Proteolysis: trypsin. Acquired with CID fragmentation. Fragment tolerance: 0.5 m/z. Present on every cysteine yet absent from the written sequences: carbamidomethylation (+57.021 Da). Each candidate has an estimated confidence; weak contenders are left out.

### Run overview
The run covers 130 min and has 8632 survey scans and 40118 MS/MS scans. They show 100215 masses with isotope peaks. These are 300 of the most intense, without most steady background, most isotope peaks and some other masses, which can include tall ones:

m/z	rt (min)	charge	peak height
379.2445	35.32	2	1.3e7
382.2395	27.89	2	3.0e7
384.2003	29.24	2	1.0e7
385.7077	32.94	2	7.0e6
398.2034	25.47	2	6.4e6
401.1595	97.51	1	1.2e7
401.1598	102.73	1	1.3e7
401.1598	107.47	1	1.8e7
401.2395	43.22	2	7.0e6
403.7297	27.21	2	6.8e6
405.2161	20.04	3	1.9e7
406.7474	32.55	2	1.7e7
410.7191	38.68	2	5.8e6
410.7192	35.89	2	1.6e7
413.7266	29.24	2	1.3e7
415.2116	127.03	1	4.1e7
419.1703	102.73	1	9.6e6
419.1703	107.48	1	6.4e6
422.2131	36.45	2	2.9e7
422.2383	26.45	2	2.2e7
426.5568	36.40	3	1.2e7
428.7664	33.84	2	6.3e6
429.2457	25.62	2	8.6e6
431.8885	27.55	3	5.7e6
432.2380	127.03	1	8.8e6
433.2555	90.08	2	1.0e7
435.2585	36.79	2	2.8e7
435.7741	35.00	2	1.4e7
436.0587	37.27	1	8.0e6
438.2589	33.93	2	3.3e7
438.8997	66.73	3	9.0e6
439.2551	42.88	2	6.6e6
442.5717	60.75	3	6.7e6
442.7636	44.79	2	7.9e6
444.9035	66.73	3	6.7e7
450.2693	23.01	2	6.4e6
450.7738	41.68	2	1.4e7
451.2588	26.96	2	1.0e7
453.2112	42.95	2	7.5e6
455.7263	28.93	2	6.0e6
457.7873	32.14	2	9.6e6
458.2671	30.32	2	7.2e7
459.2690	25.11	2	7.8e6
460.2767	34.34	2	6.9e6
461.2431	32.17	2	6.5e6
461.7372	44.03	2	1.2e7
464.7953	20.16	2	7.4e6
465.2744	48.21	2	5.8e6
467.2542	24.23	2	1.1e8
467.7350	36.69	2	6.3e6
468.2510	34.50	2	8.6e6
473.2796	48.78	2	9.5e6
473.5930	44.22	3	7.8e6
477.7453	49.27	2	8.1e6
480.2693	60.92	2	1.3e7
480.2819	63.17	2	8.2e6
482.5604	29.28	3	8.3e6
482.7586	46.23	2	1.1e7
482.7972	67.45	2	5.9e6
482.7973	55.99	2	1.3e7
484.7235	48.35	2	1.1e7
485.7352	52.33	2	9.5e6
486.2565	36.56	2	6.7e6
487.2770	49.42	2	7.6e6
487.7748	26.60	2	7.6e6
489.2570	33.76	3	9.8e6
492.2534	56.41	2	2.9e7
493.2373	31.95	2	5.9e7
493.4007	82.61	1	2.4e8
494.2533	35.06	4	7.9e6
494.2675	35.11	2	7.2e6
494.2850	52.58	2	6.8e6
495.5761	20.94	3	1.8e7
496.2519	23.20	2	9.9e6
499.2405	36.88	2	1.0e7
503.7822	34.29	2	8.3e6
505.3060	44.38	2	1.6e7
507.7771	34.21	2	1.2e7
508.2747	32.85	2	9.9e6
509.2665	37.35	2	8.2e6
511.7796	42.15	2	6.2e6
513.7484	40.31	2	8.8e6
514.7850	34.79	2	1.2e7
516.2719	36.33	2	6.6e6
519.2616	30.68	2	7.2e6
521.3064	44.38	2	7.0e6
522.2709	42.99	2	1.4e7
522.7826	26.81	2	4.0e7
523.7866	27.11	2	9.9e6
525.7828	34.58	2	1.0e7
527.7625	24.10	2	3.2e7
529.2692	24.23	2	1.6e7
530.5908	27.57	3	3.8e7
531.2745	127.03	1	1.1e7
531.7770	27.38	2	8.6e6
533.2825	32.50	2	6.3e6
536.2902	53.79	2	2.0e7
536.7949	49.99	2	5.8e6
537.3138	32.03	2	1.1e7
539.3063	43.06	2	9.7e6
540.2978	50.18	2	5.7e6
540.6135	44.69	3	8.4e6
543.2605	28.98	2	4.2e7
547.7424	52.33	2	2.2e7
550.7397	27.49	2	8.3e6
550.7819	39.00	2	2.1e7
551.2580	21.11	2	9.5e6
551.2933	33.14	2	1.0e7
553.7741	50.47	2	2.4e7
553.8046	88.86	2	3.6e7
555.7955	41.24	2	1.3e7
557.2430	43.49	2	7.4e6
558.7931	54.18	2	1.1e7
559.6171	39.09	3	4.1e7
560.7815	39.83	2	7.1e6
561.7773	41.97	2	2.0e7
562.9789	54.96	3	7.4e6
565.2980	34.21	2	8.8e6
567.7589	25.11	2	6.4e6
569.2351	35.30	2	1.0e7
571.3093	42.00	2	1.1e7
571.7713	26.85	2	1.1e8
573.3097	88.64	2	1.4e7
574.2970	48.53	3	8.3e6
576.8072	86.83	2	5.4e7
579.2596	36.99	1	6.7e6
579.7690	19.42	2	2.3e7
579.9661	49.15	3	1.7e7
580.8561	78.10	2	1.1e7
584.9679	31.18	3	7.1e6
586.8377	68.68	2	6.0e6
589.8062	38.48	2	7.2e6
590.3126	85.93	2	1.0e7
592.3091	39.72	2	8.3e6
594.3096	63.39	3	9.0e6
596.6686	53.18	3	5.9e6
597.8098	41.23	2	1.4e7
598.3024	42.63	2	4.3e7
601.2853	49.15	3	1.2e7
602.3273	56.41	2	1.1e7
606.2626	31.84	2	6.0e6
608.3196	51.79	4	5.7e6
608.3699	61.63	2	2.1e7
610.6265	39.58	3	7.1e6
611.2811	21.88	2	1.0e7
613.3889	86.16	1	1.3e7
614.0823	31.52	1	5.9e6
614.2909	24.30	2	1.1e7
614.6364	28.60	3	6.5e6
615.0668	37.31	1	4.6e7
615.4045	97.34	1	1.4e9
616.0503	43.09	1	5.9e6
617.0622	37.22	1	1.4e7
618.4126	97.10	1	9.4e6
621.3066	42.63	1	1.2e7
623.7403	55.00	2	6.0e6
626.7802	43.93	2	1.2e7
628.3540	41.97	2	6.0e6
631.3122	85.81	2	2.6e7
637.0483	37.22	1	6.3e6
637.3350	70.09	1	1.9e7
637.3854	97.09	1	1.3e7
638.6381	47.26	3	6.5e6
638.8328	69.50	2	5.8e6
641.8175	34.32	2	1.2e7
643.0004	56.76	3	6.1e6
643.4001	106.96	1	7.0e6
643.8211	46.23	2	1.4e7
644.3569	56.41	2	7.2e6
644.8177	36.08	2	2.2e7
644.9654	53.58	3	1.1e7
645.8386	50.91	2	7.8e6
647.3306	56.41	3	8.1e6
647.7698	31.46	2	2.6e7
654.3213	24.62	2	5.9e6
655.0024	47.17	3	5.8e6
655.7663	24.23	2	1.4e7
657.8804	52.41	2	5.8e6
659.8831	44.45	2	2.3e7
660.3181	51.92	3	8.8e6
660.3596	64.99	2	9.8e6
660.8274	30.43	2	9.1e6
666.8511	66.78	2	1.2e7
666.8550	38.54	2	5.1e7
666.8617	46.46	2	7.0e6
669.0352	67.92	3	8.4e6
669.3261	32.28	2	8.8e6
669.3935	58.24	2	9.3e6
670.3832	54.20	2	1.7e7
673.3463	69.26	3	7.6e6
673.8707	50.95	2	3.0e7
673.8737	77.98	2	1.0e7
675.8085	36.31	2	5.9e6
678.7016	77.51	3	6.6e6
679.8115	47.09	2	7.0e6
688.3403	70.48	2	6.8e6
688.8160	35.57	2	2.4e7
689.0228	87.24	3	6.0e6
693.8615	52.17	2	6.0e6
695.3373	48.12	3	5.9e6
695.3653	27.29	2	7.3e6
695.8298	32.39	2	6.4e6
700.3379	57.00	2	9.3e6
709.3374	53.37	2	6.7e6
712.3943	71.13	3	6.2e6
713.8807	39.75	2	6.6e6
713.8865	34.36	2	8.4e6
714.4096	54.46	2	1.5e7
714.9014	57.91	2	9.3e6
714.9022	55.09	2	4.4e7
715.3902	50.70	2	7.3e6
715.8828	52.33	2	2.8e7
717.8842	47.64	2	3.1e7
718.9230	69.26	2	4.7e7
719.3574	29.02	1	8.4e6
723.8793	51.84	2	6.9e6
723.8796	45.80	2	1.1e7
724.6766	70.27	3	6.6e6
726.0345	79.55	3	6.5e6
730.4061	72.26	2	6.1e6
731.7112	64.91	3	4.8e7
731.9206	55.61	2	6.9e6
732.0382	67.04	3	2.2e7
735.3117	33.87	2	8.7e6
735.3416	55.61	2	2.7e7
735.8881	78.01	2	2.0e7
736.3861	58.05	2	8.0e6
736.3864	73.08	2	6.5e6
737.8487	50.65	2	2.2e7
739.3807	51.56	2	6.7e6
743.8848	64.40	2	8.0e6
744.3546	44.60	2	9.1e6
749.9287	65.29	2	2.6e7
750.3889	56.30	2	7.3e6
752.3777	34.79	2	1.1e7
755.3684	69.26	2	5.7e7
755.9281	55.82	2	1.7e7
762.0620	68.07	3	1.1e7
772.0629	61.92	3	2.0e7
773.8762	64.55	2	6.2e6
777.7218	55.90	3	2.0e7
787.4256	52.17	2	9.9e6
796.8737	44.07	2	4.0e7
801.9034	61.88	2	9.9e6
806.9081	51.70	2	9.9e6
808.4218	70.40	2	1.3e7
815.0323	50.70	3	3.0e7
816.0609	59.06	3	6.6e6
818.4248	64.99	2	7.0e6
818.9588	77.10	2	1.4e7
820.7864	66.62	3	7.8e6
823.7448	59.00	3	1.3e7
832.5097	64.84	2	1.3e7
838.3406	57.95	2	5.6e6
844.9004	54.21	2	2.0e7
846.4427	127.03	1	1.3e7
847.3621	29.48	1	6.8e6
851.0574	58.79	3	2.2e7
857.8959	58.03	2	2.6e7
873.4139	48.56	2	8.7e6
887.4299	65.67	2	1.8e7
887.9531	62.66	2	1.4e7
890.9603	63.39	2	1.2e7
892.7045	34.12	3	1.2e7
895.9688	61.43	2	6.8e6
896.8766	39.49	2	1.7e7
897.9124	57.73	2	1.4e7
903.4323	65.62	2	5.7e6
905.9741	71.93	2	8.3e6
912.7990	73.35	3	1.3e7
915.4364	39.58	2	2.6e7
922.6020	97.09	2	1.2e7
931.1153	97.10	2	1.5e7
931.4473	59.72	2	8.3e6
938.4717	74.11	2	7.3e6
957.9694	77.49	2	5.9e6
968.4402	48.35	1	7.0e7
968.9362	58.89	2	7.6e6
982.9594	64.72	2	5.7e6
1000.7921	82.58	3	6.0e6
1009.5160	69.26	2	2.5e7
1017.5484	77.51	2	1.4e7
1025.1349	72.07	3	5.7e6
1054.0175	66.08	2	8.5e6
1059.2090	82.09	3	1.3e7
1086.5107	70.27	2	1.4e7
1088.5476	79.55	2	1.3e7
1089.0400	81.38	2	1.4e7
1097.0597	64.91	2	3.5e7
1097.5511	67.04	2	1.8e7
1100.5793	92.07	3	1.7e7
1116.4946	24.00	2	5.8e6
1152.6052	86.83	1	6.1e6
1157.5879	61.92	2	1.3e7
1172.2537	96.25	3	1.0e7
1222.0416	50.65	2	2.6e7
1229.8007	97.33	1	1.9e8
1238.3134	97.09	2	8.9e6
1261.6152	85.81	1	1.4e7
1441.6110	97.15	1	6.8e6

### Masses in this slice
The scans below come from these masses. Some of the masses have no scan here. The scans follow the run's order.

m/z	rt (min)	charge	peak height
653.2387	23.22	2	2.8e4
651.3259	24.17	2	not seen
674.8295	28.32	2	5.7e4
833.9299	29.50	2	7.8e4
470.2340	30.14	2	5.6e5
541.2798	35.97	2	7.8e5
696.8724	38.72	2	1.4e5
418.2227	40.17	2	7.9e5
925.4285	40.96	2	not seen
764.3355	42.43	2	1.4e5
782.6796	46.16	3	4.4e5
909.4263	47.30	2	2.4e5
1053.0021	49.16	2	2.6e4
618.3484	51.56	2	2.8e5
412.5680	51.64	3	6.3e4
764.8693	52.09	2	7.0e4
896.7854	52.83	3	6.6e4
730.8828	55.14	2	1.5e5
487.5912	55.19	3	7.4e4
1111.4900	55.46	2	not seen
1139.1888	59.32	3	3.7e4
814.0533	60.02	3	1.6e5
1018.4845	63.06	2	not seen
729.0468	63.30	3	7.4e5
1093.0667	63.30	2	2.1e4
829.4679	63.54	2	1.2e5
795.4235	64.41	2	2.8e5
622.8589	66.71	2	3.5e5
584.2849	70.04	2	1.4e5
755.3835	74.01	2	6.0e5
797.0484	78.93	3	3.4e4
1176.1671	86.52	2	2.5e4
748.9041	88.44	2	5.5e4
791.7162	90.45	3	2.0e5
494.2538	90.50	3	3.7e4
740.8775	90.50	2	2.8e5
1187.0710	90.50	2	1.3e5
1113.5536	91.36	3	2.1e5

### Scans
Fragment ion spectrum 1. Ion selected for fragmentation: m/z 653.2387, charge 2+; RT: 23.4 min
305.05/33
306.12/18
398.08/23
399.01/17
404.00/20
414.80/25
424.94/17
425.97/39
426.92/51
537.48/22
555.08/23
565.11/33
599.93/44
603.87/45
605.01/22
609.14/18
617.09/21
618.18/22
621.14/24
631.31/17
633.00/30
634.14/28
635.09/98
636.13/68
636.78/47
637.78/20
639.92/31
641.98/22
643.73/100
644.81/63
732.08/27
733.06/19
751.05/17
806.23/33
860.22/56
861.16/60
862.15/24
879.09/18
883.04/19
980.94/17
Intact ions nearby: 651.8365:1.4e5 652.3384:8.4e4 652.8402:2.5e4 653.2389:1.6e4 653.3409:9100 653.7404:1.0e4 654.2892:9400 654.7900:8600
Fragment assignments: none made
Candidate: none found

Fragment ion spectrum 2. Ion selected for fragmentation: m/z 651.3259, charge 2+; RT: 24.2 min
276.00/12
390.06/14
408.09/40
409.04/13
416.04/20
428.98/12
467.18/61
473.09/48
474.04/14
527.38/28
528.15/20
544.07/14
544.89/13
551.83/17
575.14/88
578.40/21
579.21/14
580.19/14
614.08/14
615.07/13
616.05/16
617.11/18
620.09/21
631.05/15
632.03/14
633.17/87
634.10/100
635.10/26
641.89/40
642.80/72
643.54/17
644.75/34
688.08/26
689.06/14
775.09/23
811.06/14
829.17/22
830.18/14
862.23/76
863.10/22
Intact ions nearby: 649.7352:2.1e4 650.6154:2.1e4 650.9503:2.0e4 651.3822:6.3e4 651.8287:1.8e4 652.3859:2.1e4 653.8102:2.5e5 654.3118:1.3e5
Fragment assignments: y5 473.09, prec-H2O++ 641.89, y8 688.08, y9 775.09, b10 829.17, y4 416.04, y7 631.05, y8 isotope 689.06, b7 614.08, b10-H2O 811.06, y5 isotope 474.04, y6 544.07, b10 isotope 830.18
Candidate: AALEAASGSAGPGSR
Confidence: firm

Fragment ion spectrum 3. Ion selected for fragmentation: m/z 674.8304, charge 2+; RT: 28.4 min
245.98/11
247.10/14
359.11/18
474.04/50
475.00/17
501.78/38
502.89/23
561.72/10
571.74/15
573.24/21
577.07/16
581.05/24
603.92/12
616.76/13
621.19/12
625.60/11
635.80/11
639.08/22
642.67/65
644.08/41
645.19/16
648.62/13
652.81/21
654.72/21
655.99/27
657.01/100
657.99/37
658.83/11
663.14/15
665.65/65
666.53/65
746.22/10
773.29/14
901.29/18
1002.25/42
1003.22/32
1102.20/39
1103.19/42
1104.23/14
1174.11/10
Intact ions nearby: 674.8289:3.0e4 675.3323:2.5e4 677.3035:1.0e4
Fragment assignments: prec-H2O++ 665.65, y4 474.04, b10 1103.19, y6 644.08, y10 1102.20, y5 573.24, y3 359.11, y8 901.29, y4 isotope 475.00, y6 isotope 645.19, b2 247.10, b10 isotope 1104.23, y7 773.29, y2 245.98, b11 1174.11
Candidate: VM[+15.9949]SNQEAVDIAR
Confidence: firm

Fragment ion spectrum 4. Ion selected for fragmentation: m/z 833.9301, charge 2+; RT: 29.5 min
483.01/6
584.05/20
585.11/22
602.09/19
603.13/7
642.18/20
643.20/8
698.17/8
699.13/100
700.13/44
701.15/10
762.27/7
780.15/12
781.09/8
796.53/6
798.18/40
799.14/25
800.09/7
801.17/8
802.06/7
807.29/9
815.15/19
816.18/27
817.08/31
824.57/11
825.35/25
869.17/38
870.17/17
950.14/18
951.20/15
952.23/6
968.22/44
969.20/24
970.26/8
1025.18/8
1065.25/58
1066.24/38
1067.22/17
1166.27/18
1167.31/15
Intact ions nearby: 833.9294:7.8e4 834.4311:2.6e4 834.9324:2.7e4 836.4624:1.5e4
Fragment assignments: y7 or b7 699.13, y11 1065.25, y10 968.22, y8 or b8 798.18, y11 isotope 1066.24, y9 or b9 869.17, y10 isotope 969.20, y5 585.11, b6-H2O 584.05, y6 642.18, b6 602.09, y12 1166.27, y12 isotope 1167.31, b8-H2O 780.15, prec-H2O++ 824.57, b11 1025.18, y14++ 698.17, y6 isotope 643.20, b6 isotope 603.13, b5-H2O 483.01
Candidate: AAETQTPVAVGGPANQR
Confidence: firm

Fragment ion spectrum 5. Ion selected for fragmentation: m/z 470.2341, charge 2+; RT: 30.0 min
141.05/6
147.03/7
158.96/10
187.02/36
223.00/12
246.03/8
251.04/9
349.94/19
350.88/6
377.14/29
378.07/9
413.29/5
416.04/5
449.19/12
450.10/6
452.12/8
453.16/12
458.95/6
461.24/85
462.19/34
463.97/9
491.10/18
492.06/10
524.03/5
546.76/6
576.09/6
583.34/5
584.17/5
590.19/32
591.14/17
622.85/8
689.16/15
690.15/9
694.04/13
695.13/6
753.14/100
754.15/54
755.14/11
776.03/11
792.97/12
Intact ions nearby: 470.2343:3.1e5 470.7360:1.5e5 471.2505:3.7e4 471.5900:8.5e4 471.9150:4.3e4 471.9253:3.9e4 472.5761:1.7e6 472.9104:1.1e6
Fragment assignments: y6 753.14, prec-H2O++ 461.24, y6 isotope 754.15, b2 187.02, y5 590.19, y3 377.14, b3 349.94, y4 491.10, b6 694.04, b4 449.19, b7 792.97, a2 158.96, y3 isotope 378.07, y2 246.03, y1 147.03, b6 isotope 695.13, b3 isotope 350.88
Candidate: GEYVNMVK
Confidence: firm

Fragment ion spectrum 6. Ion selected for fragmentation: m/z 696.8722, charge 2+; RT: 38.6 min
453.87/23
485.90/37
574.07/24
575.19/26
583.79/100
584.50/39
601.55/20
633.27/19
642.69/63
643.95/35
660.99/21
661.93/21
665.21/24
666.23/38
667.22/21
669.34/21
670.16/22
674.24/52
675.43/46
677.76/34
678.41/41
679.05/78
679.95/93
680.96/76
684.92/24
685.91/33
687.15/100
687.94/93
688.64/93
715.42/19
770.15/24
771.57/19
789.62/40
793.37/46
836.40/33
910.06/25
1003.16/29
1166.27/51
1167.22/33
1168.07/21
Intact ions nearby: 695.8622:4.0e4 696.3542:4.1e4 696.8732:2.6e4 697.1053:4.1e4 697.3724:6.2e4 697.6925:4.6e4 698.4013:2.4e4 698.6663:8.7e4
Fragment assignments: y10++ 583.79
Candidate: LIYTNENGEIVK
Confidence: tentative

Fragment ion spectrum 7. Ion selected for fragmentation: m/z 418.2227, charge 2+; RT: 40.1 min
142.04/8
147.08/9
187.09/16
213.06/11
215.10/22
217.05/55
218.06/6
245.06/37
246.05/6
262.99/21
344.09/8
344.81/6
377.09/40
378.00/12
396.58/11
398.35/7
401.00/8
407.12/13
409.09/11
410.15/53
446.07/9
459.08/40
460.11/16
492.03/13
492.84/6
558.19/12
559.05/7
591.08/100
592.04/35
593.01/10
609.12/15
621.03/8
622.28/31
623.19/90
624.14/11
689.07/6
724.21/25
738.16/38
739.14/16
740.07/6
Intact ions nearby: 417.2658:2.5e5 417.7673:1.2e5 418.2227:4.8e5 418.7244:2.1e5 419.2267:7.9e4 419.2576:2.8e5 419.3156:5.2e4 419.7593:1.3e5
Fragment assignments: y5 591.08, a2 217.05, y3 377.09, b4 459.08, y6 738.16, b2 245.06, y5 isotope 592.04, b4 isotope 460.11, y6 isotope 739.14, y4 492.03, y3 isotope 378.00, b5 558.19, prec-H2O++ 409.09, y1 147.08, b3 344.09, b6 689.07
Candidate: PFVDVMK
Confidence: firm

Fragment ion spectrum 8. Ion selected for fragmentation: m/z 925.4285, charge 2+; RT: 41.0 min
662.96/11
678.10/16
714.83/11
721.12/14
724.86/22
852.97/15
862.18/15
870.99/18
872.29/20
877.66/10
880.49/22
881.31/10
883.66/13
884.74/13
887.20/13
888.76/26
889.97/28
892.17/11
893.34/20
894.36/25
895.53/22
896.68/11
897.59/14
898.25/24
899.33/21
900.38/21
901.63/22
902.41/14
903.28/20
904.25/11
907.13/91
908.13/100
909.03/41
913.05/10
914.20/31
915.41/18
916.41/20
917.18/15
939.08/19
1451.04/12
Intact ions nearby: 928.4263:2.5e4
Fragment assignments: b7-H2O 898.25, y12++ 724.86, y6 721.12
Candidate: [+42.0106]-MVEEEQKNVEEQTSK
Confidence: tentative

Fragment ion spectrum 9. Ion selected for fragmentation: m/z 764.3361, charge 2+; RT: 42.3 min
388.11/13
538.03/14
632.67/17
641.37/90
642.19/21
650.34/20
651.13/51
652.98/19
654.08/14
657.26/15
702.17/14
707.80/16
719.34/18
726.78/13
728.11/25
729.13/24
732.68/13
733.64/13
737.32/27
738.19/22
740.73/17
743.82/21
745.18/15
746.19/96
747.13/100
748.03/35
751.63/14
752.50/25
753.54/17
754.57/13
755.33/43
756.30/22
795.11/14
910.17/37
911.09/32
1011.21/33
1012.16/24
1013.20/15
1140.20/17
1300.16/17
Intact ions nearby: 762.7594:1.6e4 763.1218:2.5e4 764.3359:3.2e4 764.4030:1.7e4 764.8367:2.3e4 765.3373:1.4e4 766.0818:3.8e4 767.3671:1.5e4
Fragment assignments: y11++ 651.13, prec-H2O++ 755.33, y8 910.17, y9 1011.21, y9 isotope 1012.16, y5 652.98, y10 1140.20, y11 1300.16, y12++ 707.80, y4 538.03
Candidate: LNCETGSLDDEFK
Confidence: firm

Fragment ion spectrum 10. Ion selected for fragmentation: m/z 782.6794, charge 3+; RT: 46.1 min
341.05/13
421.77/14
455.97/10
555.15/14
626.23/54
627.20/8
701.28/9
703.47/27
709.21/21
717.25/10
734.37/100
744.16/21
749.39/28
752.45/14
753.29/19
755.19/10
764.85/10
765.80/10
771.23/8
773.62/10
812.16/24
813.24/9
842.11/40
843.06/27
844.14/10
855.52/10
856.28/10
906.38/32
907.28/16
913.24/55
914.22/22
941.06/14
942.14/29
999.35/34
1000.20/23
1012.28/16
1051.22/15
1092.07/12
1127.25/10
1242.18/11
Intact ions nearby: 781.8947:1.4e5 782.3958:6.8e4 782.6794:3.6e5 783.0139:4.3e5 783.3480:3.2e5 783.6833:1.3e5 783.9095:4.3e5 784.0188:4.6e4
Fragment assignments: y8 913.24, y7 842.11, y19++ 999.35, y17++ or b9 906.38, y18++ 942.14, y14++ 749.39, y7 isotope 843.06, y8 isotope 914.22, y7++ 421.77, y21++ 1092.07, y16++ 855.52, b14++ 717.25
Candidate: YGQDATNVGDEGGFAPNIQENK with a sodium ion in place of a proton (+21.982 Da) (unlocalised)
Confidence: tentative

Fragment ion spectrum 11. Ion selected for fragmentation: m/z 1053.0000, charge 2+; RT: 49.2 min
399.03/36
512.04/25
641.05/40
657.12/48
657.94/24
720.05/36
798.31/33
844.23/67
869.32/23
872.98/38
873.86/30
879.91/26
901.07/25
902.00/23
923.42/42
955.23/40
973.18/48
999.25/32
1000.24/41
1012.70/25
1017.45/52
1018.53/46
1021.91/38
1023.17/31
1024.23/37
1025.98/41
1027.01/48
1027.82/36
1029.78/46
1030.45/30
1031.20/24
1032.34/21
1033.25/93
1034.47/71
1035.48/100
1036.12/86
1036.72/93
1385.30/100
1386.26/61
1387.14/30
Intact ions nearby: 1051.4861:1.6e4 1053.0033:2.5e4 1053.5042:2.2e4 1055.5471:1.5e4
Fragment assignments: y14 1385.30, b9 1033.25, y14 isotope 1386.26, y6 657.12, y10 973.18, y18++ 923.42, b6 720.05, y17++ 879.91, y6 isotope 657.94
Candidate: VCSPYLPESVTGGTPAANER
Confidence: good

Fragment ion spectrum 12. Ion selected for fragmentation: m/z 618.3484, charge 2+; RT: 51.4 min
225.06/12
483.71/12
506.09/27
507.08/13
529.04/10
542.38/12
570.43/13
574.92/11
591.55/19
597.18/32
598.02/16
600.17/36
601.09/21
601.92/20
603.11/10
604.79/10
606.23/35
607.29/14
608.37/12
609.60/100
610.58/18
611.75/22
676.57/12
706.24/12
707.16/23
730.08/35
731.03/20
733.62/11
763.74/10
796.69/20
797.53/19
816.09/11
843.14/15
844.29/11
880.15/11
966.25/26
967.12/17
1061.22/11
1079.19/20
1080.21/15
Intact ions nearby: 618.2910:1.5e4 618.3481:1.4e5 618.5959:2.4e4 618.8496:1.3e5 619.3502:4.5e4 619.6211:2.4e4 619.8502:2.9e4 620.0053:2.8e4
Fragment assignments: b6 730.08, y4 506.09, y8 966.25, b6 isotope 731.03, y8 isotope 967.12, b7 843.14, y8++ 483.71, y6 706.24
Candidate: RIPYAELFAR
Confidence: firm

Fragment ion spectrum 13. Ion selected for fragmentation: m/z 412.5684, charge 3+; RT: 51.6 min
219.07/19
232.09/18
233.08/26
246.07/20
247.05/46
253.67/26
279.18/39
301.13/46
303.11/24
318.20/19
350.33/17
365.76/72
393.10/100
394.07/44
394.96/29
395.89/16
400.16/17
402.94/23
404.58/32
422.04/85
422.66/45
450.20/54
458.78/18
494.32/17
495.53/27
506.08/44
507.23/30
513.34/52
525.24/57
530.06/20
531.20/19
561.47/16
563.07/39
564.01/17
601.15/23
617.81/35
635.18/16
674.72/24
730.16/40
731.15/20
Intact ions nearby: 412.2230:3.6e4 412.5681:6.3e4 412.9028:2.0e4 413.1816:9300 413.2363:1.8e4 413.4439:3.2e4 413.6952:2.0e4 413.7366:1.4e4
Fragment assignments: y3 393.10, b7++ 422.04, b6++ 365.76, b5++ 301.13, y4 506.08, b6 730.16, b8++ 495.53, y4++ 253.67, b5 601.15, b4 530.06, y2 246.07, b6 isotope 731.15, y5++ 318.20, y5 635.18
Candidate: RIPYAELFAR
Confidence: firm

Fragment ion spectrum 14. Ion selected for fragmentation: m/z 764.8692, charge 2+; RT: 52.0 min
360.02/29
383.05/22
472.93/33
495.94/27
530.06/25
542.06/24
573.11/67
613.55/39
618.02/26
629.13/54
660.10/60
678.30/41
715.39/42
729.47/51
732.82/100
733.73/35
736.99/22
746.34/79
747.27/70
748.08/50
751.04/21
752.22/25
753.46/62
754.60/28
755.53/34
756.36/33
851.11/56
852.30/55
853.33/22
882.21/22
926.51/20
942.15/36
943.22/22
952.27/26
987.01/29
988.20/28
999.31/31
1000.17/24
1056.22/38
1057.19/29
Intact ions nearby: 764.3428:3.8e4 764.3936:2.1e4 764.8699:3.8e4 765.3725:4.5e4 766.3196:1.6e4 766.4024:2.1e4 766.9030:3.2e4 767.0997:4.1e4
Fragment assignments: y6 629.13, y14++ 678.30, y13++ 613.55, y11 1056.22, y9 942.15, prec-H2O++ 755.53, b4 472.93, y10 999.31, b3 360.02, b10 987.01, y11 isotope 1057.19, b5 530.06, y5 542.06, y10 isotope 1000.17, y9 isotope 943.22, b9-H2O 882.21
Candidate: [+42.0106]-MEGLGGPSESPVAQK
Confidence: firm

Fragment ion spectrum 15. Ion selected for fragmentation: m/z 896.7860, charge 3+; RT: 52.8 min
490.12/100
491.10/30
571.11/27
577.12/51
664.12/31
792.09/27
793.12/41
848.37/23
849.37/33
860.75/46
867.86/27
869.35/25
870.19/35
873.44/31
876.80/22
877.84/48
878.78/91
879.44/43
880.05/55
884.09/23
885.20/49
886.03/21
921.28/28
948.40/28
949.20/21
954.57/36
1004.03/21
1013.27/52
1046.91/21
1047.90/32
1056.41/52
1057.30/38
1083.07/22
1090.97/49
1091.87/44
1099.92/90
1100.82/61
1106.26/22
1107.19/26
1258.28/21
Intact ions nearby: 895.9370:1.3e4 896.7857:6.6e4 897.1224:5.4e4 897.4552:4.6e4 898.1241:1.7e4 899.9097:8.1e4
Fragment assignments: y4 490.12, b20++ 1099.92, b19++ 1056.41, b18++ 1013.27, y5 577.12, b8 879.44, y7 793.12, b15++ 849.37, y6 664.12, y4 isotope 491.10, y8 921.28, b17++ 948.40, b14++ 792.09, b16++ 884.09, y10 1106.26, b18-H2O++ 1004.03, y19++ 1046.91
Candidate: LVQVRPVSEVTMDQNAQESSPFAR
Confidence: good

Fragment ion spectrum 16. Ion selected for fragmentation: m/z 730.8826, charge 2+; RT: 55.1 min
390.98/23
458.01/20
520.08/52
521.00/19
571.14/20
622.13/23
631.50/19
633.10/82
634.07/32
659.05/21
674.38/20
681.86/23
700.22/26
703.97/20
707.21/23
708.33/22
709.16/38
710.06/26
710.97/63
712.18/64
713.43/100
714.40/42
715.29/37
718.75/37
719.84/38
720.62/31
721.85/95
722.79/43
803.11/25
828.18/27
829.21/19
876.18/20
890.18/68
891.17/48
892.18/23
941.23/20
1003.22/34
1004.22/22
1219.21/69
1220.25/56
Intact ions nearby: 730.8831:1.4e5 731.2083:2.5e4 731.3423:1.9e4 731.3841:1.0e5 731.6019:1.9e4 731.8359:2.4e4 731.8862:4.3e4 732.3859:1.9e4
Fragment assignments: prec-H2O++ 721.85, y5 633.10, y11 1219.21, y8 890.18, y11 isotope 1220.25, y4 520.08, y8 isotope 891.17, y9 1003.22, y5 isotope 634.07, b8 828.18, y7 803.11, y3 390.98, y9 isotope 1004.22, b4 458.01, y12++ 674.38, b9 941.23, b5 571.14, y4 isotope 521.00
Candidate: LQSEISAVLEESR
Confidence: firm

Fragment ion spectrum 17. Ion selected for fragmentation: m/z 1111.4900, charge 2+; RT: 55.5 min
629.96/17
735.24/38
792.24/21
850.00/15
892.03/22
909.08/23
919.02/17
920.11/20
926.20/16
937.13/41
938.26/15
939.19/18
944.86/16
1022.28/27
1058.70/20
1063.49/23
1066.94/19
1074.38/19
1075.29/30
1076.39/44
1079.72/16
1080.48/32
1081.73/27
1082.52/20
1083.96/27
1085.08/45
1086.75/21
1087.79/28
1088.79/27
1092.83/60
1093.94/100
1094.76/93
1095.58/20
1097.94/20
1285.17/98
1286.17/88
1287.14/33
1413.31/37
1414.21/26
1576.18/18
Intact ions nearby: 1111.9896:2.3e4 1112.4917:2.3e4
Fragment assignments: y11 1285.17, y11 isotope 1286.17, b8 937.13, y13 1413.31, y13 isotope 1414.21, a8 909.08, b6-NH3 792.24, b8-NH3 920.11, b8-H2O 919.02, b8 isotope 938.26
Candidate: QM[+15.9949]QELYGAPGYFSEAETER
Confidence: tentative

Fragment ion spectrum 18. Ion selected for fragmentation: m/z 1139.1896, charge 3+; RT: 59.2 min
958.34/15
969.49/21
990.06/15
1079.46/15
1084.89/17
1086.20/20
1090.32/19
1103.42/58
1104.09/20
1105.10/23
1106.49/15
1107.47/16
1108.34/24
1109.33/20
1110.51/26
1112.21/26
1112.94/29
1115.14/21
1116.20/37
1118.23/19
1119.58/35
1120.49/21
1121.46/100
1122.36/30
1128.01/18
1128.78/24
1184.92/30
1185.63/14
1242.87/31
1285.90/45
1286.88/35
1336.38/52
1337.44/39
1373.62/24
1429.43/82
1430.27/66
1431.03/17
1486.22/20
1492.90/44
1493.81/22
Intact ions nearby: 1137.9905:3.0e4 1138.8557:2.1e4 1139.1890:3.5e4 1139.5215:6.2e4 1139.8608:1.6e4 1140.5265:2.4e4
Fragment assignments: y27++ 1429.43, y26++ 1336.38, y25++ 1285.90, y24++ 1242.87, y23++ 1184.92, b25++ 1373.62, y28++ 1486.22, b31+++ 1090.32, y19++ 958.34
Candidate: DNLTLWTSDLPEDGGDENAKTEESKPAAPEGQ via the M+1 peak
Confidence: good

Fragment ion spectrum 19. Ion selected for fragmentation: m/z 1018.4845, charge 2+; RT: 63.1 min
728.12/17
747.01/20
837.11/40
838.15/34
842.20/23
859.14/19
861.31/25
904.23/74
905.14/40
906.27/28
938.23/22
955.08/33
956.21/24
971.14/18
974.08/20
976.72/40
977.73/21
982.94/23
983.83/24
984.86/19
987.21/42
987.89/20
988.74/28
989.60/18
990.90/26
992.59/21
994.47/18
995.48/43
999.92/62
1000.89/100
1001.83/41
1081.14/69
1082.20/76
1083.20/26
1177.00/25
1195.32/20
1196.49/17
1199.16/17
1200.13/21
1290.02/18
Fragment assignments: y9 1081.14, y7 837.11, b9 955.08, b9 isotope 956.21, b8 842.20, b9-NH3 938.23, b11 1199.16
Candidate: IIQGDAEDLPFPTDYADR
Confidence: good

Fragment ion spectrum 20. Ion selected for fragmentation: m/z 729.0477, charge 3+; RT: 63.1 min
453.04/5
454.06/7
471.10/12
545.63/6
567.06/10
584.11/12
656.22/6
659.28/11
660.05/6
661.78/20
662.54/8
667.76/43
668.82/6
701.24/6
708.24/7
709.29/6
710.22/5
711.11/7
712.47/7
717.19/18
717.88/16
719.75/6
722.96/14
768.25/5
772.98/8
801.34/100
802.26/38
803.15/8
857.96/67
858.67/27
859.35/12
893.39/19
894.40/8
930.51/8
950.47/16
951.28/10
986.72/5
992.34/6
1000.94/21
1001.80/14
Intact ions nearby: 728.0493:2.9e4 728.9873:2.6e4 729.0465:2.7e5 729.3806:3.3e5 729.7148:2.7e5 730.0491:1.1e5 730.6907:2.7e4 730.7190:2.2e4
Fragment assignments: y15++ 801.34, y16++ 857.96, y19+++ 667.76, y19++ 1000.94, y17++ 893.39, y18++ 950.47, b5 471.10, y12++ 659.28, y14++ 772.98
Candidate: ALTNAIGNLNIHDAYADALSK
Confidence: good

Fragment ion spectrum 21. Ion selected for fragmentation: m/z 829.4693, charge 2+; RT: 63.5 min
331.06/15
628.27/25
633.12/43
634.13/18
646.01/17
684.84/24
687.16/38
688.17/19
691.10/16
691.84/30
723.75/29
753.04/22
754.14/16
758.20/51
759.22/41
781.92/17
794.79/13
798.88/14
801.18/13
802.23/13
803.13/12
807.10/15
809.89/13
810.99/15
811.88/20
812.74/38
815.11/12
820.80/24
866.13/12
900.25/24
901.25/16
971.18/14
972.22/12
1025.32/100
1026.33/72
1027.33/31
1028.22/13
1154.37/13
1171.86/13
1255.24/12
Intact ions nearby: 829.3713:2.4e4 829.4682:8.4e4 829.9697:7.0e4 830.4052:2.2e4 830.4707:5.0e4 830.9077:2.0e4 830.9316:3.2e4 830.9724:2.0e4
Fragment assignments: y11 1025.32, y11 isotope 1026.33, y8 758.20, b5 633.12, y7 687.16, b8 900.25, y7 isotope 688.17, b5 isotope 634.13, b8 isotope 901.25, y14++ 691.10, y3 331.06, b9 971.18, b7 801.18
Candidate: YILDQPAVAGSLVGVR
Confidence: good

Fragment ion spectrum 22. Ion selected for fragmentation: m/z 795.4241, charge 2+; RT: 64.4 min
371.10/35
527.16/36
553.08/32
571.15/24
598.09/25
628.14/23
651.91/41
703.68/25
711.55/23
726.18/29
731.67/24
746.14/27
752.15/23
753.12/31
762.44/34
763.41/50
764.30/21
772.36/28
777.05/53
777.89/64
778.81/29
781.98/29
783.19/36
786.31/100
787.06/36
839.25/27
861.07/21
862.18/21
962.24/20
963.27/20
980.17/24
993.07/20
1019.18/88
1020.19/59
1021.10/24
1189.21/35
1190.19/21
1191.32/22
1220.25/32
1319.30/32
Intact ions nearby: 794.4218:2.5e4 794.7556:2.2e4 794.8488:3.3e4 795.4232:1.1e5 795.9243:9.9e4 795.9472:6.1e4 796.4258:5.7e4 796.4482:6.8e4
Fragment assignments: prec-H2O++ 786.31, y9 1019.18, y9 isotope 1020.19, y12++ 651.91, prec-NH3++ 787.06, y11 1189.21, b6-H2O 553.08, y6 746.14, b6 571.15, b7 628.14, y7 861.07, y11 isotope 1190.19, y8 962.24
Candidate: TSVLGLGTDEDLLTR
Confidence: good

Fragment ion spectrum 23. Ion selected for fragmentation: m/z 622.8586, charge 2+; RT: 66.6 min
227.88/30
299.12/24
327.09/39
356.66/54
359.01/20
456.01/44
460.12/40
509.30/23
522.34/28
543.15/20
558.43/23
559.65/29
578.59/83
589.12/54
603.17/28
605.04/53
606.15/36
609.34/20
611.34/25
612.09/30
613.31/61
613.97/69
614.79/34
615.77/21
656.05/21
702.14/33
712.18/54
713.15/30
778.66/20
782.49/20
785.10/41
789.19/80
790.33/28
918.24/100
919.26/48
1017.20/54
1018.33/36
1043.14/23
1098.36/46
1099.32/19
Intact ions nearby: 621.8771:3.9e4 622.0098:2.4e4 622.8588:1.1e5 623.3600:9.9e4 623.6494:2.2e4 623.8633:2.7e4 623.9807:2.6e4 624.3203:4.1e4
Fragment assignments: y8 918.24, y7 789.19, prec-H2O++ 613.97, y5 589.12, y9 1017.20, y8 isotope 919.26, b11 1098.36, b5 456.01, b8 785.10, y4 460.12, b4 327.09, y9 isotope 1018.33, y6 702.14, b3 227.88, y7 isotope 790.33, a4 299.12, y9++ 509.30, b7 656.05, b6 543.15, y3 359.01, b11 isotope 1099.32
Candidate: AGVVESLETLVK
Confidence: firm

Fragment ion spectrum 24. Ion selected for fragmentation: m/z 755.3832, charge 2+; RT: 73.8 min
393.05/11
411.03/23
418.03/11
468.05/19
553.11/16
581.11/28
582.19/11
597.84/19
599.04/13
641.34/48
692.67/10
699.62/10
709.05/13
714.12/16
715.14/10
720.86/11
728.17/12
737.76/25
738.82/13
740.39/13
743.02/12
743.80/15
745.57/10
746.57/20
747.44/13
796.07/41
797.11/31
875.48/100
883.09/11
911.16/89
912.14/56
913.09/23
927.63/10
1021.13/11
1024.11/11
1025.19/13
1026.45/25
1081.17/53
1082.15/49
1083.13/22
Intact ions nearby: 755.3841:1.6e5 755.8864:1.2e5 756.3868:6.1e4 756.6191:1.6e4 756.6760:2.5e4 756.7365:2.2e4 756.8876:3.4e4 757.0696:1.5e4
Fragment assignments: y7 911.16, y7 isotope 912.14, y9 1081.17, y11++ 641.34, y6 796.07, b6-H2O 581.11, b4-H2O 411.03, b5-H2O 468.05, y10++ 597.84, b7 714.12, b6-H2O isotope 582.19
Candidate: EVSIGIDPYDVFR
Confidence: firm

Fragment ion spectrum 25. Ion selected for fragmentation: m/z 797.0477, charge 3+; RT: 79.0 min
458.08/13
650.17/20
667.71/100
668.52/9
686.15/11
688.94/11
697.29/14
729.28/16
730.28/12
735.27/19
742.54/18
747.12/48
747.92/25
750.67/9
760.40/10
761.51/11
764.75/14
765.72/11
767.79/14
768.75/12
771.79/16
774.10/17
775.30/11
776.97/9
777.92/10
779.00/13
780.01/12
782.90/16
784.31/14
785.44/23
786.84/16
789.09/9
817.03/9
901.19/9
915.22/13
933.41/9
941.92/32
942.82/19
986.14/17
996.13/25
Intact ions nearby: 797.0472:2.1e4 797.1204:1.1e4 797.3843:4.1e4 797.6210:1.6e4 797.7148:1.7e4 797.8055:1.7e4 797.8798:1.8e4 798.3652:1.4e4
Fragment assignments: y17++ 941.92, y13++ 729.28
Candidate: YDDLPEQAFYM[+15.9949]VGGIDEVIAK
Confidence: tentative

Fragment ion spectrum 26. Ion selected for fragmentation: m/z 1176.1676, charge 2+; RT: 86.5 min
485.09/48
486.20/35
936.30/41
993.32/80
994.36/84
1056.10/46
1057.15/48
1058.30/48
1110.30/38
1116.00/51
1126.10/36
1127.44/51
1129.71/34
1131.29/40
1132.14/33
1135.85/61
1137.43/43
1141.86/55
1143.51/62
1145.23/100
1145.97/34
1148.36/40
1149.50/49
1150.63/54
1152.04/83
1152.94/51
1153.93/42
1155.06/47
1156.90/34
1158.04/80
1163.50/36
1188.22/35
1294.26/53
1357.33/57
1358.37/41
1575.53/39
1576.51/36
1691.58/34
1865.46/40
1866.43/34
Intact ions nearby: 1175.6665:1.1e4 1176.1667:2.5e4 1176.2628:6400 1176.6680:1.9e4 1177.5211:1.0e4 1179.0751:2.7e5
Fragment assignments: none made
Candidate: unassigned

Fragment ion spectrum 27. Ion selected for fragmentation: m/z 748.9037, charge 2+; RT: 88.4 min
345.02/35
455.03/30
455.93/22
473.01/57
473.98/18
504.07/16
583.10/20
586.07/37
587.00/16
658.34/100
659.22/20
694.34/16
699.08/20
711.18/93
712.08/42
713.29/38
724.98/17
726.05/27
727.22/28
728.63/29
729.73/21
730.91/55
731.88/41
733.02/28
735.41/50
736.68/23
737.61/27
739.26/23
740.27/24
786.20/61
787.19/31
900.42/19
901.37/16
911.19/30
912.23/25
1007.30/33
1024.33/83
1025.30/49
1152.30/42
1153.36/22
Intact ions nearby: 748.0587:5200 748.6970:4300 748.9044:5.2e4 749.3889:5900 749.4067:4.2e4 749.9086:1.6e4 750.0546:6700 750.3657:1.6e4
Fragment assignments: b6 711.18, b9 1024.33, y6 786.20, y3 473.01, b9 isotope 1025.30, b6 isotope 712.08, y4 586.07, y2 345.02, y6 isotope 787.19, b8 911.19, y3-H2O 455.03, b5 583.10, y5 699.08, y3 isotope 473.98, y4 isotope 587.00
Candidate: IINELQSLIQYY
Confidence: firm

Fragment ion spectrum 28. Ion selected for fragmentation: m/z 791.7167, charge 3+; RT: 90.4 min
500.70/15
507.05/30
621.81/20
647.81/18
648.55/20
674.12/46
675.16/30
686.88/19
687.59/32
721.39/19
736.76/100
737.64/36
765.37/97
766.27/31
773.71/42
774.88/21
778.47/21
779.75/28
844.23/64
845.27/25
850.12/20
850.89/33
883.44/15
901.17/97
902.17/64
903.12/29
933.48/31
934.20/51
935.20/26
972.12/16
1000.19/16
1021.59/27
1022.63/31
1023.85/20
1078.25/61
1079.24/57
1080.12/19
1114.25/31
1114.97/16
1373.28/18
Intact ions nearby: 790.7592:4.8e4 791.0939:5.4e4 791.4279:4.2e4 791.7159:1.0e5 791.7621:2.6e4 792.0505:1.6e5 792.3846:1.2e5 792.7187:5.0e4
Fragment assignments: b12++ 736.76, b13++ 765.37, y9 901.17, y9 isotope 902.17, y8 844.23, b19++ 1078.25, y17++ 934.20, y6 674.12, b11++ 687.59, b20++ 1114.25, b4 507.05, b18++ 1021.59, y8 isotope 845.27, b10++ 621.81, b15++ 850.12, y13++ 721.39, y12++ 647.81, b11 1373.28, b17++ 972.12, y10++ 500.70
Candidate: YDDLPEQAFYMVGGIDEVIAK
Confidence: good

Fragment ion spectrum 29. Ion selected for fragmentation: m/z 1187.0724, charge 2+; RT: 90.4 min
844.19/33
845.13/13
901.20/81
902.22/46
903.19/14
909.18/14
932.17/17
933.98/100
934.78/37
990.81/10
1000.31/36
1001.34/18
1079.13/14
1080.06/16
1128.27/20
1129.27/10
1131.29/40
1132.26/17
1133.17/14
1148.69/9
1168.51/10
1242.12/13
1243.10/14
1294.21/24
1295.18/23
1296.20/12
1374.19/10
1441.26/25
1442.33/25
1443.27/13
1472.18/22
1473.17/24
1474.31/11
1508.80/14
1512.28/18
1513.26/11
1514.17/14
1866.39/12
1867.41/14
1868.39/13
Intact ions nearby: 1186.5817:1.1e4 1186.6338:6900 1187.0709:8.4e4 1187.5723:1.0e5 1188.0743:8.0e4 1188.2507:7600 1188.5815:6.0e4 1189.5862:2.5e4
The same neutral mass as scan 28, at another charge and at about the same time. Shared peaks include scan 28's y8, y9 and y17++.
Fragment assignments: y17++ 933.98, y9 901.20, y9 isotope 902.22, y11 1131.29, y10 1000.31, y8 844.19, y13 isotope 1442.33, y13 1441.26, y12 1294.21, b12 isotope 1473.17, y12 isotope 1295.18, b12 1472.18, b13-NH3 or y14 1512.28, y10 isotope 1001.34, y11 isotope 1132.26, b8 932.17, b9 1079.13, y8 isotope 845.13, b10 1242.12
Candidate: YDDLPEQAFYMVGGIDEVIAK
Confidence: good

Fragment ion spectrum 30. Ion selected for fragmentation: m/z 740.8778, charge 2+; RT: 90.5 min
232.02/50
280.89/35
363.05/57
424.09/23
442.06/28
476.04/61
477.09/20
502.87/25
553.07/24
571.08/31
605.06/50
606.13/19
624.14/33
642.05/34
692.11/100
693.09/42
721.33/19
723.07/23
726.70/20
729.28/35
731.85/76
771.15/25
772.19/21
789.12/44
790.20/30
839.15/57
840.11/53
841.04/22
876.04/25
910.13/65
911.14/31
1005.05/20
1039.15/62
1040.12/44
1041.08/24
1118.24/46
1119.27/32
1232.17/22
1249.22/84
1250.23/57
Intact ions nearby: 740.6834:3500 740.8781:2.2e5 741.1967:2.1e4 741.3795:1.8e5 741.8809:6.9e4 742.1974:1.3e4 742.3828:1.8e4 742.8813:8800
Fragment assignments: y6 692.11, b12 1249.22, prec-H2O++ 731.85, y8 910.13, y9 1039.15, y4 476.04, y7 839.15, y3 363.05, b12 isotope 1250.23, y5 605.06, y2 232.02, b11 1118.24, y9 isotope 1040.12, b8 789.12, y6 isotope 693.09, b7 642.05, b7-H2O or y11-H2O++ 624.14, b11 isotope 1119.27, b6 571.08, y8 isotope 911.14, b5 442.06, b9 876.04, b8-H2O 771.15, b6-H2O 553.07, b5-H2O 424.09, b10 1005.05, y4 isotope 477.09, y5 isotope 606.13
Candidate: GGTLLEAFSELMGR
Confidence: firm

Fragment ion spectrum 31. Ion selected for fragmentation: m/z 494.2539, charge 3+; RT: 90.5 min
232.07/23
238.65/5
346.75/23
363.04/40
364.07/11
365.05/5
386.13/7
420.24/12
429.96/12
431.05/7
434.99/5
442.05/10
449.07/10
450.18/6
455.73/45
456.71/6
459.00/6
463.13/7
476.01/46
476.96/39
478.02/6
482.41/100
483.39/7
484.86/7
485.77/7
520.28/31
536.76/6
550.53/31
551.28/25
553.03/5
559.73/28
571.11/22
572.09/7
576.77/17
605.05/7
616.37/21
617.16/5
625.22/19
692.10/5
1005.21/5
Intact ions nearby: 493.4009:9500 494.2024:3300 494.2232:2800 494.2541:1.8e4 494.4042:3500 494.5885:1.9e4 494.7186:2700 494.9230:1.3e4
Same neutral mass as scan 30, at another charge and at about the same time. Recurring here: that scan's b5, b6, b10, y2, y3, y4, y5 and y6.
Fragment assignments: y4 476.01, y8++ 455.73, y3 363.04, b11-H2O++ 550.53, y9++ 520.28, b11++ 559.73, y2 232.07, y6++ 346.75, b6 571.11, b12-H2O++ 616.37, b12++ 625.22, y10++ 576.77, y7++ 420.24, b9-H2O++ or b9-NH3++ 429.96, y3 isotope 364.07, b5 442.05, b6 isotope 572.09, b8-H2O++ 386.13, y5 605.05, y4-NH3 459.00, y4++ 238.65, y6 692.10, b10 1005.21, b6-H2O 553.03
Candidate: GGTLLEAFSELMGR
Confidence: firm

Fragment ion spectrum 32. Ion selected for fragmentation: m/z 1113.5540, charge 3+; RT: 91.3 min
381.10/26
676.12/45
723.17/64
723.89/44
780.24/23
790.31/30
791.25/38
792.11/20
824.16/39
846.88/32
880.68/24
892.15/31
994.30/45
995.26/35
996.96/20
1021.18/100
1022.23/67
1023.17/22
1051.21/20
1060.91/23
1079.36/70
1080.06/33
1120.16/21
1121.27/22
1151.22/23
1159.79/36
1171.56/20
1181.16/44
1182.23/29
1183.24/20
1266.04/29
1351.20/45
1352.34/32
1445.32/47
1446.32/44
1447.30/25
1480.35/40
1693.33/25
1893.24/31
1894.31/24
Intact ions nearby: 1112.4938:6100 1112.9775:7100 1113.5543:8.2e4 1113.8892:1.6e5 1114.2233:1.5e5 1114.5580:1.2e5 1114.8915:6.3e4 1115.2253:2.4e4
Fragment assignments: y9 1021.18, y20++ 1079.36, y9 isotope 1022.23, y13++ 723.17, y13 1445.32, b13 1351.20, y6 676.12, y18++ 994.30, b11 1181.16, y13 isotope 1446.32, y15++ 824.16, y7 791.25, b22++ 1159.79, b13 isotope 1352.34, b16++ 846.88, y8 892.15, b15++ 790.31, b11 isotope 1182.23, b24-NH3++ or b24-H2O++ 1266.04, y3 381.10, y16++ 880.68, y14++ 780.24, y10 1120.16, b9 996.96, y7 isotope 792.11, y22++ 1171.56, b10-NH3 or y19++ 1051.21
Candidate: NYNYGQAGEALGLDLLSNPDLVETDPVVSFK
Confidence: good

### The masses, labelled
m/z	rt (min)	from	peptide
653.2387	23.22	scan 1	no label
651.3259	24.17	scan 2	AALEAASGSAGPGSR
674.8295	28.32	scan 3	VM[+15.9949]SNQEAVDIAR
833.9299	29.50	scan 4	AAETQTPVAVGGPANQR
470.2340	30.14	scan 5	GEYVNMVK
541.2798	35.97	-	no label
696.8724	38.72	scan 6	LIYTNENGEIVK (uncertain)
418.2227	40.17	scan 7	PFVDVMK
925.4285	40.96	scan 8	[+42.0106]-MVEEEQKNVEEQTSK (uncertain)
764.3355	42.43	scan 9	LNCETGSLDDEFK
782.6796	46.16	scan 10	YGQDATNVGDEGGFAPNIQENK plus a sodium ion in place of a proton (+21.982 Da), site not determined (only a guess)
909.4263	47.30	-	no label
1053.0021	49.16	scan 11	VCSPYLPESVTGGTPAANER
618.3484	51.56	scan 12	RIPYAELFAR
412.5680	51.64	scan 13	RIPYAELFAR
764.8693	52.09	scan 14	[+42.0106]-MEGLGGPSESPVAQK
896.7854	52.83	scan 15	LVQVRPVSEVTMDQNAQESSPFAR
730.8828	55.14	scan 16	LQSEISAVLEESR
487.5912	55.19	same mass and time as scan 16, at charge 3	LQSEISAVLEESR
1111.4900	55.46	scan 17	QM[+15.9949]QELYGAPGYFSEAETER (uncertain)
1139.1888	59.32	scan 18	DNLTLWTSDLPEDGGDENAKTEESKPAAPEGQ via the M+1 peak
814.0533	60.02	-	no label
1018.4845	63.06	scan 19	IIQGDAEDLPFPTDYADR
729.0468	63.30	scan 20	ALTNAIGNLNIHDAYADALSK
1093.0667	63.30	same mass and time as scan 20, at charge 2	ALTNAIGNLNIHDAYADALSK
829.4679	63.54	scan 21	YILDQPAVAGSLVGVR
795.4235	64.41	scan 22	TSVLGLGTDEDLLTR
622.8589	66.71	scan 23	AGVVESLETLVK
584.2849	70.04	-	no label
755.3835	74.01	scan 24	EVSIGIDPYDVFR
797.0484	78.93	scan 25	YDDLPEQAFYM[+15.9949]VGGIDEVIAK (only a guess)
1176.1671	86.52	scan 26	no label
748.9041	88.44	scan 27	IINELQSLIQYY
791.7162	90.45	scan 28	YDDLPEQAFYMVGGIDEVIAK
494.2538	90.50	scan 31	GGTLLEAFSELMGR
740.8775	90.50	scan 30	GGTLLEAFSELMGR
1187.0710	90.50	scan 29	YDDLPEQAFYMVGGIDEVIAK
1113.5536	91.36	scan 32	NYNYGQAGEALGLDLLSNPDLVETDPVVSFK